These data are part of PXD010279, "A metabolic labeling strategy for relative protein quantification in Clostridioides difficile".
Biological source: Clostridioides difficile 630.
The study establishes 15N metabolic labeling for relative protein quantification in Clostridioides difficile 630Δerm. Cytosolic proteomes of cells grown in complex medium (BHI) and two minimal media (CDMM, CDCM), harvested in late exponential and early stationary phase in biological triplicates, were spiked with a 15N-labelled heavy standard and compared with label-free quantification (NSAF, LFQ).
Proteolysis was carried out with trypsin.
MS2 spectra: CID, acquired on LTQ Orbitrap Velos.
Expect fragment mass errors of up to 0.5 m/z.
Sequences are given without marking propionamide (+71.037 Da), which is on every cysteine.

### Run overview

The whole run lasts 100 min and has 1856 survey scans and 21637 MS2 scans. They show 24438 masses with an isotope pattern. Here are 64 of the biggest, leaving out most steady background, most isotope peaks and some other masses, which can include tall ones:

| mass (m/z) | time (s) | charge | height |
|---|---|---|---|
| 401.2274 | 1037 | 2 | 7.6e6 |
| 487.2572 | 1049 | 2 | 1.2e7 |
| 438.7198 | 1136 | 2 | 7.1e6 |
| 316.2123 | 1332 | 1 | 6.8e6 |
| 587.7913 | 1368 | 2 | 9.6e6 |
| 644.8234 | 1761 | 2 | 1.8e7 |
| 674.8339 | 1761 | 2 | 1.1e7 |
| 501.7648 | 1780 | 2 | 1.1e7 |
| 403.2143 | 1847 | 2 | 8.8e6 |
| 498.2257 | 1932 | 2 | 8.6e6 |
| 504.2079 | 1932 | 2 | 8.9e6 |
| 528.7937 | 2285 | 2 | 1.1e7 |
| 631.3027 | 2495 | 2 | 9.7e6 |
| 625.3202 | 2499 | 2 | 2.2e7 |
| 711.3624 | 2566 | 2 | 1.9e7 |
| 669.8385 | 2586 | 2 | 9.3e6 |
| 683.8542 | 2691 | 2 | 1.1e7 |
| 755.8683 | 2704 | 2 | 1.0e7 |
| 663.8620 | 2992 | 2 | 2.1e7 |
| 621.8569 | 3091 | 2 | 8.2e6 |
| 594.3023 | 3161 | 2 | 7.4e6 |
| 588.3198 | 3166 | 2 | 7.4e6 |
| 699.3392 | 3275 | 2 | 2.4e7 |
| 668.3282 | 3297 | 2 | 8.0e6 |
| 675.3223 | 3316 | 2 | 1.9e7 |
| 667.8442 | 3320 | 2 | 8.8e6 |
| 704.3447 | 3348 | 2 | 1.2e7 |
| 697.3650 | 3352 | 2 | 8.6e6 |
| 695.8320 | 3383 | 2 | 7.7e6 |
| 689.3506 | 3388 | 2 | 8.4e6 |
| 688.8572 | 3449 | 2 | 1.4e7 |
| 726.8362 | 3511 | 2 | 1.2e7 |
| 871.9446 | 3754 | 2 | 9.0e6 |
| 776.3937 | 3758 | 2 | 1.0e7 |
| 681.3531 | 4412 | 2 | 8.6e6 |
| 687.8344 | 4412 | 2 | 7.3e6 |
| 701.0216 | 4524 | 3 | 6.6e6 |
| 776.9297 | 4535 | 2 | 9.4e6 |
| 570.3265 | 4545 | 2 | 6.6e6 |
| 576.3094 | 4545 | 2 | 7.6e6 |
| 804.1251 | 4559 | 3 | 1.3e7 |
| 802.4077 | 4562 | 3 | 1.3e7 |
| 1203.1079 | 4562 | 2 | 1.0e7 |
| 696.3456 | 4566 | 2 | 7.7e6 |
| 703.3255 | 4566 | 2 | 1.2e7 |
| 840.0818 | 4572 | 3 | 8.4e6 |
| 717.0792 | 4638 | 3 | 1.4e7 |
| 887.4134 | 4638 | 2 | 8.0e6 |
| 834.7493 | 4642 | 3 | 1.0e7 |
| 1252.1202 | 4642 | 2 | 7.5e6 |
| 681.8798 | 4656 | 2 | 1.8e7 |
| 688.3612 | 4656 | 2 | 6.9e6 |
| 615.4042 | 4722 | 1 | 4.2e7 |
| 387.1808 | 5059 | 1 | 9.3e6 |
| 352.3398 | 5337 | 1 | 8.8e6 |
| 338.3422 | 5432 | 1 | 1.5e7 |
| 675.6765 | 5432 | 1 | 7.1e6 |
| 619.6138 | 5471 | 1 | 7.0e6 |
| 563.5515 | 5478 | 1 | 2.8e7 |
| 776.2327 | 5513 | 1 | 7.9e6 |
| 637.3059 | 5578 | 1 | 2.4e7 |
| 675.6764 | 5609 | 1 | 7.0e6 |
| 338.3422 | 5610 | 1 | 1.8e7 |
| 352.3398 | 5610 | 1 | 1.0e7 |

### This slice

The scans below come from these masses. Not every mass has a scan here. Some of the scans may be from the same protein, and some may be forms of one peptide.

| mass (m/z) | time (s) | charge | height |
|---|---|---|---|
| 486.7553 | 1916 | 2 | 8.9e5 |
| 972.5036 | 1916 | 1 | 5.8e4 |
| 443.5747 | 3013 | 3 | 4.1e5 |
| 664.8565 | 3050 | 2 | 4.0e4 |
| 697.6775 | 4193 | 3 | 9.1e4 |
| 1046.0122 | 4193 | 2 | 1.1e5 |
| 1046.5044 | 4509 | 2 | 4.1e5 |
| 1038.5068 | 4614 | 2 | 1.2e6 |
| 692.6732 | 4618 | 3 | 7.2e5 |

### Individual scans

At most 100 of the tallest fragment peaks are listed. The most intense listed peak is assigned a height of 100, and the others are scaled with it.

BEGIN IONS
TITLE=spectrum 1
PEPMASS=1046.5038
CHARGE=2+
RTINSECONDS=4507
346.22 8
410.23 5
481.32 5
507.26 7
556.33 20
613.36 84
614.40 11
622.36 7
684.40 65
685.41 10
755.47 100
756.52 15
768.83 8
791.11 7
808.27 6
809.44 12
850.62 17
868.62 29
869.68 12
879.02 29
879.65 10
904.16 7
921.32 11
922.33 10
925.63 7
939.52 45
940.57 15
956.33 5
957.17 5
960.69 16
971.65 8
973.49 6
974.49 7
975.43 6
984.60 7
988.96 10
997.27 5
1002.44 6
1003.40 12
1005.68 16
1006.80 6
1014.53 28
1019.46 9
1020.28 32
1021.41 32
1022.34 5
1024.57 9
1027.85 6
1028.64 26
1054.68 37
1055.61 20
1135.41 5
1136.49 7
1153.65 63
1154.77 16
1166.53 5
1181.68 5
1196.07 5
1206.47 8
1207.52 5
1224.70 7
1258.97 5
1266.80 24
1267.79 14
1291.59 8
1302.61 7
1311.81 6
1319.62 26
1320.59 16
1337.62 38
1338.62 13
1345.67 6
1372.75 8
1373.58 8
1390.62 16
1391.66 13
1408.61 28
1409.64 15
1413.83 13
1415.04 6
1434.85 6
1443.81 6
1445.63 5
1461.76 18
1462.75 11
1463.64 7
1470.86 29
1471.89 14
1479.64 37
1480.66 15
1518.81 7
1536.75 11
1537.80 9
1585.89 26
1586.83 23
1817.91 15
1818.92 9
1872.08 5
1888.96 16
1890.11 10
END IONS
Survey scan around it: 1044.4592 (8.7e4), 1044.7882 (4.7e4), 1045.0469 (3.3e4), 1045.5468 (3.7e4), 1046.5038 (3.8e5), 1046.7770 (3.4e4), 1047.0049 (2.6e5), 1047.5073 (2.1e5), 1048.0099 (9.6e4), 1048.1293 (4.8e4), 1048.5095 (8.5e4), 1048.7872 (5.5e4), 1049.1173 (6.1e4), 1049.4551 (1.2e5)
Top candidate: DGYGNN[+0.9840]GM[+15.9949]LVDALAAGPLAAGK
Confidence in the match: strong
Protein: Cell wall binding protein cwp2 (cwp2, Q183M5)
Peak annotations: 346.22 -> y4; 507.26 -> b5; 556.33 -> y6; 613.36 -> y7; 614.40 -> y7 isotope; 622.36 -> b6; 684.40 -> y8; 685.41 -> y8 isotope; 755.47 -> y9; 756.52 -> y9 isotope; 808.27 -> b8-18; 809.44 -> b8-17; 850.62 -> y18^2+ or y10-18; 868.62 -> y10; 869.68 -> y10 isotope; 879.02 -> y19^2+; 921.32 -> b9-18; 939.52 -> y11; 940.57 -> y11 isotope; 960.69 -> y20^2+; 988.96 -> y21^2+; 1021.41 -> b10-17; 1022.34 -> b10-17 isotope; 1054.68 -> y12; 1055.61 -> y12 isotope; 1135.41 -> b11-18; 1136.49 -> b11-17; 1153.65 -> y13; 1154.77 -> y13 isotope; 1206.47 -> b12-18; 1266.80 -> y14; 1267.79 -> y14 isotope; 1319.62 -> b13-18; 1337.62 -> b13; 1338.62 -> b13 isotope; 1390.62 -> b14-18; 1408.61 -> b14; 1409.64 -> b14 isotope; 1413.83 -> y15; 1461.76 -> b15-18; 1462.75 -> b15-18 isotope; 1470.86 -> y16; 1471.89 -> y16 isotope; 1479.64 -> b15; 1480.66 -> b15 isotope; 1518.81 -> b16-18; 1536.75 -> b16; 1537.80 -> b16 isotope; 1585.89 -> y17; 1586.83 -> y17 isotope; 1817.91 -> b19; 1818.92 -> b19 isotope; 1888.96 -> b20; 1890.11 -> b20 isotope

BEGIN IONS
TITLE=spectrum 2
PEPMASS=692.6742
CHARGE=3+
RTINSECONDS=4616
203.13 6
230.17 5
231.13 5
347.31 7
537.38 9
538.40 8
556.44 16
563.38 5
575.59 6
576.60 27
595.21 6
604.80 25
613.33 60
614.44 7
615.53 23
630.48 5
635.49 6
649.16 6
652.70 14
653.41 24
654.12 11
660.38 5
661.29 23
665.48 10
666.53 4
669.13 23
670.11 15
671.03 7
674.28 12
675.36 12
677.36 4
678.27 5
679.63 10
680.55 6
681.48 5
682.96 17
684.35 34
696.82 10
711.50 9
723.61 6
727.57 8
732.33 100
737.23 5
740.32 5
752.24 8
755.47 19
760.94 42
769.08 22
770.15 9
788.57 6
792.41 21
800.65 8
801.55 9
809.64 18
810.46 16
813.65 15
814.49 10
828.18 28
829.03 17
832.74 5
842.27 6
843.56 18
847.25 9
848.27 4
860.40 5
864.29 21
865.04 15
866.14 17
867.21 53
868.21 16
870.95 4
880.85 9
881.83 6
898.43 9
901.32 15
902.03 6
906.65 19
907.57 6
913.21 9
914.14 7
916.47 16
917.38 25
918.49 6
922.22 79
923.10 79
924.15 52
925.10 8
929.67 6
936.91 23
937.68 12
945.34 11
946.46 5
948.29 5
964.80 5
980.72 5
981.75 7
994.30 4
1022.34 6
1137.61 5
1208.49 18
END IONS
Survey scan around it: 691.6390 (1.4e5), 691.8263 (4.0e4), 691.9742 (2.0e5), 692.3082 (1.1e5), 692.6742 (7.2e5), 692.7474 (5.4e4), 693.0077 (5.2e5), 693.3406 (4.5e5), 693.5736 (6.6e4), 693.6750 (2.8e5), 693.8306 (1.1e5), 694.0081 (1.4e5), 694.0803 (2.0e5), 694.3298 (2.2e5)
Compared with scan 1, this peptide measures about 15.99 Da lighter. The peaks in common include that scan's y6, y7, y8 and y9. Shifted by that mass, divided by the ion's charge: scan 1's y19^2+ to 870.95.
Top candidate: DGYGNN[+0.9840]GMLVDALAAGPLAAGK
Confidence in the match: moderate
Other contenders: DGYGN[+0.9840]NGMLVDALAAGPLAAGK (very weak)
Protein: Cell wall binding protein cwp2 (cwp2, Q183M5)
Peak annotations under the best match: 230.17 -> y5^2+; 556.44 -> y6; 604.80 -> b12^2+; 613.33 -> y7; 614.44 -> y7 isotope; 661.29 -> b13^2+ or b7-18; 684.35 -> y8; 696.82 -> b14^2+; 732.33 -> b15^2+; 755.47 -> y9; 760.94 -> b16^2+; 809.64 -> b17^2+; 866.14 -> b18^2+; 870.95 -> y19^2+; 901.32 -> b19^2+; 936.91 -> b20^2+; 1022.34 -> b10; 1208.49 -> b12

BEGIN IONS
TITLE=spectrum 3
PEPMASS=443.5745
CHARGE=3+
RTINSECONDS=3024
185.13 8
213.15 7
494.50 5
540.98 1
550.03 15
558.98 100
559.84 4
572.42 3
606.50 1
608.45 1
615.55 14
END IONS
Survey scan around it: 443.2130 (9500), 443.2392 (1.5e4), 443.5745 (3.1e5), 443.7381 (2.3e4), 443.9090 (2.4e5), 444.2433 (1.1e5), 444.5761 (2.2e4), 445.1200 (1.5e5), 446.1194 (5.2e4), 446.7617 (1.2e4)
Top candidate: VIETYYGKLDK
Confidence in the match: very strong
Protein: Cell wall binding protein cwp2 (cwp2, Q183M5)
Peak annotations: 185.13 -> a2; 213.15 -> b2; 494.50 -> y8^2+; 550.03 -> y9-18^2+; 558.98 -> y9^2+; 615.55 -> y10^2+

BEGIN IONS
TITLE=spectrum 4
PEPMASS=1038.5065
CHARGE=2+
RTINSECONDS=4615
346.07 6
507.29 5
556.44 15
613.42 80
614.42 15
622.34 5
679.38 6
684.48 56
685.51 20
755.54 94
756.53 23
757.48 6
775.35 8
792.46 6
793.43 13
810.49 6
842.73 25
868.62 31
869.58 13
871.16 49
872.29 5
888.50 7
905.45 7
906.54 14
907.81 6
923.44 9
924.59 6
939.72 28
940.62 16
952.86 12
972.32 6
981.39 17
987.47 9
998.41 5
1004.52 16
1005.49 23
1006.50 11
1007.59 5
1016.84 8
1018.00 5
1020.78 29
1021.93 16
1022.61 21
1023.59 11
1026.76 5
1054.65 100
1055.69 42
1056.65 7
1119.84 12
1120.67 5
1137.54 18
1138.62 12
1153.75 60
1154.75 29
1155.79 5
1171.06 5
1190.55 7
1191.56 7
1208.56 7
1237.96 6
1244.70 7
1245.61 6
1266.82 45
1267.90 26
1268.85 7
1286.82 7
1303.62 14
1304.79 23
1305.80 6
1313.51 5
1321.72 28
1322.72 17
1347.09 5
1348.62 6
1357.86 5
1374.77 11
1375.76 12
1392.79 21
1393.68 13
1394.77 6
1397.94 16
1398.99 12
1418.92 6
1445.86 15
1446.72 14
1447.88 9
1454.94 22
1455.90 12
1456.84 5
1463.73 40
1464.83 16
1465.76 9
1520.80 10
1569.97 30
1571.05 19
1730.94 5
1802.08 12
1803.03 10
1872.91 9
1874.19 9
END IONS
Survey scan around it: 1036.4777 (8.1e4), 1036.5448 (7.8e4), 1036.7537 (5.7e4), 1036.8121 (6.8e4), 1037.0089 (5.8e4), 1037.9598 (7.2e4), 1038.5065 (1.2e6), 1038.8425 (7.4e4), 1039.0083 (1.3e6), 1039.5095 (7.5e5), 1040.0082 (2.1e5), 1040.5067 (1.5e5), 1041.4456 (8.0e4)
Compared with scan 1, the neutral mass is about 15.99 Da lighter. Shared peaks include scan 1's y7, y8, y9, y10, y11, y12, y13 and y14. Moved by the same mass: scan 1's b13 to 1321.72, b14 to 1392.79, b15 to 1463.73, b16 to 1520.80, b19 to 1802.08.
Top candidate: DGYGNN[+0.9840]GMLVDALAAGPLAAGK
Confidence in the match: strong
Protein: Cell wall binding protein cwp2 (cwp2, Q183M5)
Peak annotations: 507.29 -> b5; 556.44 -> y6; 613.42 -> y7; 614.42 -> y7 isotope; 622.34 -> b6; 679.38 -> b7; 684.48 -> y8; 685.51 -> y8 isotope; 755.54 -> y9; 756.53 -> y9 isotope; 792.46 -> b8-18; 793.43 -> b8-17; 810.49 -> b8; 842.73 -> y18^2+; 868.62 -> y10; 869.58 -> y10 isotope; 871.16 -> y19^2+; 905.45 -> b9-18; 906.54 -> b9-17; 923.44 -> b9; 924.59 -> b9 isotope; 939.72 -> y11; 940.62 -> y11 isotope; 952.86 -> y20^2+; 1004.52 -> b10-18; 1005.49 -> b10-17; 1006.50 -> b10-17 isotope; 1022.61 -> b10; 1023.59 -> b10 isotope; 1054.65 -> y12; 1055.69 -> y12 isotope; 1137.54 -> b11; 1138.62 -> b11 isotope; 1153.75 -> y13; 1154.75 -> y13 isotope; 1190.55 -> b12-18; 1208.56 -> b12; 1266.82 -> y14; 1267.90 -> y14 isotope; 1303.62 -> b13-18; 1321.72 -> b13; 1322.72 -> b13 isotope; 1374.77 -> b14-18; 1375.76 -> b14-17; 1392.79 -> b14; 1393.68 -> b14 isotope; 1397.94 -> y15; 1398.99 -> y15 isotope; 1454.94 -> y16; 1455.90 -> y16 isotope; 1463.73 -> b15; 1464.83 -> b15 isotope; 1520.80 -> b16; 1569.97 -> y17; 1571.05 -> y17 isotope; 1730.94 -> b18; 1802.08 -> b19; 1803.03 -> b19 isotope; 1872.91 -> b20

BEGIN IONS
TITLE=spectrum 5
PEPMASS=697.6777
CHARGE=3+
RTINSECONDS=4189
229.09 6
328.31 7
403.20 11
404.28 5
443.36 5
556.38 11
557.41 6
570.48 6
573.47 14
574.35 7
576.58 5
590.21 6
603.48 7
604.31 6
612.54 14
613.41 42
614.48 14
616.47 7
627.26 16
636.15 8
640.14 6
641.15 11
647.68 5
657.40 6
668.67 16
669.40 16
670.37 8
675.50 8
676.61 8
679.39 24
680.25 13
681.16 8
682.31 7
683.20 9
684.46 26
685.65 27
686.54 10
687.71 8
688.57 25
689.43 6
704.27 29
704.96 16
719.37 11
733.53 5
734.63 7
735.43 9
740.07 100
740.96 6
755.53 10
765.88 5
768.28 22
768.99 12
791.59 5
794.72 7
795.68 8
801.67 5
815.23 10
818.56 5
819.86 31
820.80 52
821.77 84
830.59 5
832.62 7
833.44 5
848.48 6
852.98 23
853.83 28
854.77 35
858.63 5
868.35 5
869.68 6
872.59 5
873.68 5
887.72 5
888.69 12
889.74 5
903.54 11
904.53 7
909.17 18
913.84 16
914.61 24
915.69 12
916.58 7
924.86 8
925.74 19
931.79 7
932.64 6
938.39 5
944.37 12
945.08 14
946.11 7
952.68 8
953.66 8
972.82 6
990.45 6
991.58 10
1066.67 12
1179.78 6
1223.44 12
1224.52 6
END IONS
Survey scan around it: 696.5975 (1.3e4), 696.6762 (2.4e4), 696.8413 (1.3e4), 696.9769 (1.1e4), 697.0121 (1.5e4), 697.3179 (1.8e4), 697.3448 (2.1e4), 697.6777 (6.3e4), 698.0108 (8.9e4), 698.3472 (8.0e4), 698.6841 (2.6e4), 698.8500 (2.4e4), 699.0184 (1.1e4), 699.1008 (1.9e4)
Compared with scan 1, the neutral mass is about 0.98 Da lighter. Recurring here: that scan's y6, y7, y8 and y9.
Top candidate: DGYGNNGM[+15.9949]LVDALAAGPLAAGK
Confidence in the match: strong
Protein: Cell wall binding protein cwp2 (cwp2, Q183M5)
Peak annotations: 556.38 -> y6; 612.54 -> b12^2+; 613.41 -> y7; 614.48 -> y7 isotope; 668.67 -> b13^2+; 684.46 -> y8; 704.27 -> b14^2+; 740.07 -> b15^2+; 755.53 -> y9; 768.28 -> b16^2+; 909.17 -> b19^2+; 938.39 -> b9; 944.37 -> b20^2+; 1223.44 -> b12; 1224.52 -> b12 isotope

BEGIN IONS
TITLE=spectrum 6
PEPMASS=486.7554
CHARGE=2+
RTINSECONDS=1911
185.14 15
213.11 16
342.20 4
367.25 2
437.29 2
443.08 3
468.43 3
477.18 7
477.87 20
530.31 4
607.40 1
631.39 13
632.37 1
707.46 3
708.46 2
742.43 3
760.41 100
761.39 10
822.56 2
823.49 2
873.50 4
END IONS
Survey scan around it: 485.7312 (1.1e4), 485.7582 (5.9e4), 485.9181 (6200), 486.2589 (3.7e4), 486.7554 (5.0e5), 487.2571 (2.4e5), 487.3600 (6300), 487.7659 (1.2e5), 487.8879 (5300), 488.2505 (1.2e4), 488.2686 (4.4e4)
Top candidate: VIETYYGK
Confidence in the match: very strong
Protein: Cell wall binding protein cwp2 (cwp2, Q183M5)
Peak annotations: 185.14 -> a2; 213.11 -> b2; 342.20 -> b3; 367.25 -> y3; 477.87 -> p-18^2+; 530.31 -> y4; 631.39 -> y5; 632.37 -> y5 isotope; 742.43 -> y6-18; 760.41 -> y6; 761.39 -> y6 isotope; 873.50 -> y7

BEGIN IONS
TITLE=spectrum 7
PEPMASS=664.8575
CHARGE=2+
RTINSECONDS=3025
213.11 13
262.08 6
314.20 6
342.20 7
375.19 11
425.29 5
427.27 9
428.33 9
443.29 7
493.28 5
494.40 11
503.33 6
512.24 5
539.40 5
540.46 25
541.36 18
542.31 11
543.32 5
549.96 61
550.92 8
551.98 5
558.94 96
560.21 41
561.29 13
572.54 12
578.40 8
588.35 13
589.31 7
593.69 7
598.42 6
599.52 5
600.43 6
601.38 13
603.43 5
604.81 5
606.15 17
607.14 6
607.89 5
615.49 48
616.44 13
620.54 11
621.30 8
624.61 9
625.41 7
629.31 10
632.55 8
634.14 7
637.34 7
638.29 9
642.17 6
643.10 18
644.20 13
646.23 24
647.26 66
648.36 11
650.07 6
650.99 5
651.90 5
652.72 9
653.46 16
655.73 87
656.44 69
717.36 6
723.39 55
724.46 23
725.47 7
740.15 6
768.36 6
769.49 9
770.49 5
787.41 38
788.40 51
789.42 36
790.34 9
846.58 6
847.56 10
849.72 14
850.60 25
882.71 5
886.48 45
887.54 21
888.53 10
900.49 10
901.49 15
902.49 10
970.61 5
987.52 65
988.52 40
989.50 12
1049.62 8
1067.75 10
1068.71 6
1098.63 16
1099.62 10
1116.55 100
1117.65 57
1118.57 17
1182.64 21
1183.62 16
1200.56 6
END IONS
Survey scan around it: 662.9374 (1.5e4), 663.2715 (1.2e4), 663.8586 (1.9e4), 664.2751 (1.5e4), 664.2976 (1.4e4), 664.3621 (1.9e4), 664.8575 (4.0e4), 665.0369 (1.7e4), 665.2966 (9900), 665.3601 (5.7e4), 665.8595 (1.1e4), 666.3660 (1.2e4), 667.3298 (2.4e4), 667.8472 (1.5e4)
The same neutral mass as scan 3, at another charge and at about the same time. Recurring here: scan 3's b2, y8^2+, y9^2+ and y10^2+.
Top candidate: VIETYYGKLDK
Confidence in the match: very strong
Protein: Cell wall binding protein cwp2 (cwp2, Q183M5)
Peak annotations: 213.11 -> b2; 262.08 -> y2; 314.20 -> a3; 342.20 -> b3; 375.19 -> y3; 425.29 -> b4-18; 443.29 -> b4; 494.40 -> y8^2+; 503.33 -> y4; 558.94 -> y9^2+; 560.21 -> y5; 561.29 -> y5 isotope; 588.35 -> b5-18; 615.49 -> y10^2+; 655.73 -> p-18^2+; 723.39 -> y6; 724.46 -> y6 isotope; 769.49 -> b6; 770.49 -> b6 isotope; 886.48 -> y7; 887.54 -> y7 isotope; 987.52 -> y8; 988.52 -> y8 isotope; 1049.62 -> b9-18; 1116.55 -> y9; 1117.65 -> y9 isotope; 1182.64 -> b10; 1183.62 -> b10 isotope

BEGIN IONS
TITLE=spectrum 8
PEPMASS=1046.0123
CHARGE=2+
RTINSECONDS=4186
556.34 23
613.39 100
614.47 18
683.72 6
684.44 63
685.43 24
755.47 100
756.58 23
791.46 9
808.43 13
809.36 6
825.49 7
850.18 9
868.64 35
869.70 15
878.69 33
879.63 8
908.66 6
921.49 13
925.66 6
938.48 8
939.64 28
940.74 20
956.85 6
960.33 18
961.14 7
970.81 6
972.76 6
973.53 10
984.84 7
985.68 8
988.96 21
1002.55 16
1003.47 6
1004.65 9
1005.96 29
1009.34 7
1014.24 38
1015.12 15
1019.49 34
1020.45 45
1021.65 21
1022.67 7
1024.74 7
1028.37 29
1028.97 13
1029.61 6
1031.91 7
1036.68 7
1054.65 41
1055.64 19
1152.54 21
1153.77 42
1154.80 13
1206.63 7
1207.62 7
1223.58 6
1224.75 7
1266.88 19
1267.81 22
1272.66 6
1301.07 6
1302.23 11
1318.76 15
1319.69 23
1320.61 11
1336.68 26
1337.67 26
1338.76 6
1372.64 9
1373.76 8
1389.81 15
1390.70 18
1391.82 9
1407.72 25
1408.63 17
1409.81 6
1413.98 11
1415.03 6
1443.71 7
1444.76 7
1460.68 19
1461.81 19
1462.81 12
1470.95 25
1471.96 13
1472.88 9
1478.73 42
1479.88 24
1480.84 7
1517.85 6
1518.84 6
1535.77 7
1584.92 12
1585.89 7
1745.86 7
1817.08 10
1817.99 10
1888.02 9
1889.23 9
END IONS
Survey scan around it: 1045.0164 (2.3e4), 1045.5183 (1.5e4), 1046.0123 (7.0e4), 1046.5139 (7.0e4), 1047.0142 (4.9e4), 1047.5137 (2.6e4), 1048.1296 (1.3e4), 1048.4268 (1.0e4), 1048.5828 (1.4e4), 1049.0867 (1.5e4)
Same neutral mass as scan 5, at another charge and at about the same time. Shared peaks include scan 5's b9, b12, y6, y7, y8 and y9.
Top candidate: DGYGNNGM[+15.9949]LVDALAAGPLAAGK
Confidence in the match: very strong
Protein: Cell wall binding protein cwp2 (cwp2, Q183M5)
Peak annotations: 556.34 -> y6; 613.39 -> y7; 614.47 -> y7 isotope; 684.44 -> y8; 685.43 -> y8 isotope; 755.47 -> y9; 756.58 -> y9 isotope; 825.49 -> b8; 850.18 -> y18^2+; 868.64 -> y10; 869.70 -> y10 isotope; 878.69 -> y19^2+; 921.49 -> b9-17; 938.48 -> b9; 939.64 -> y11; 940.74 -> y11 isotope; 960.33 -> y20^2+; 1019.49 -> b10-18; 1020.45 -> b10-17; 1036.68 -> y12-18; 1054.65 -> y12; 1055.64 -> y12 isotope; 1152.54 -> b11; 1153.77 -> y13; 1154.80 -> y13 isotope; 1206.63 -> b12-17; 1223.58 -> b12; 1266.88 -> y14; 1319.69 -> b13-17; 1320.61 -> b13-17 isotope; 1336.68 -> b13; 1337.67 -> b13 isotope; 1390.70 -> b14-17; 1391.82 -> b14-17 isotope; 1407.72 -> b14; 1408.63 -> b14 isotope; 1413.98 -> y15; 1415.03 -> y15 isotope; 1460.68 -> b15-18; 1461.81 -> b15-18 isotope; 1470.95 -> y16; 1471.96 -> y16 isotope; 1478.73 -> b15; 1479.88 -> b15 isotope; 1517.85 -> b16-18; 1518.84 -> b16-17; 1535.77 -> b16; 1584.92 -> y17; 1585.89 -> y17 isotope; 1745.86 -> b18; 1888.02 -> b20

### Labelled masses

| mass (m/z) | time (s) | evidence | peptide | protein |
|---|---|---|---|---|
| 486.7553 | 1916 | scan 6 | VIETYYGK | cwp2 |
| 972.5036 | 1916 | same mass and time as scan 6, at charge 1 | VIETYYGK | cwp2 |
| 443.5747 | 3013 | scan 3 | VIETYYGKLDK | cwp2 |
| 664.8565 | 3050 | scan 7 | VIETYYGKLDK | cwp2 |
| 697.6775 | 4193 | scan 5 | DGYGNNGM[+15.9949]LVDALAAGPLAAGK | cwp2 |
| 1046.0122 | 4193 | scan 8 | DGYGNNGM[+15.9949]LVDALAAGPLAAGK | cwp2 |
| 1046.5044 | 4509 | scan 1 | DGYGNN[+0.9840]GM[+15.9949]LVDALAAGPLAAGK | cwp2 |
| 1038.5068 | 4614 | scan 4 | DGYGNN[+0.9840]GMLVDALAAGPLAAGK | cwp2 |
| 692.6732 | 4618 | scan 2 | DGYGNN[+0.9840]GMLVDALAAGPLAAGK (site uncertain) | cwp2 |

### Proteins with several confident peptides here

- Scans 1, 2, 3, 4, 5, 6, 7 and 8: 3 peptides of Cell wall binding protein cwp2 (cwp2, Q183M5). These scans cover residues 537-547 and 553-574 of its 623 residues.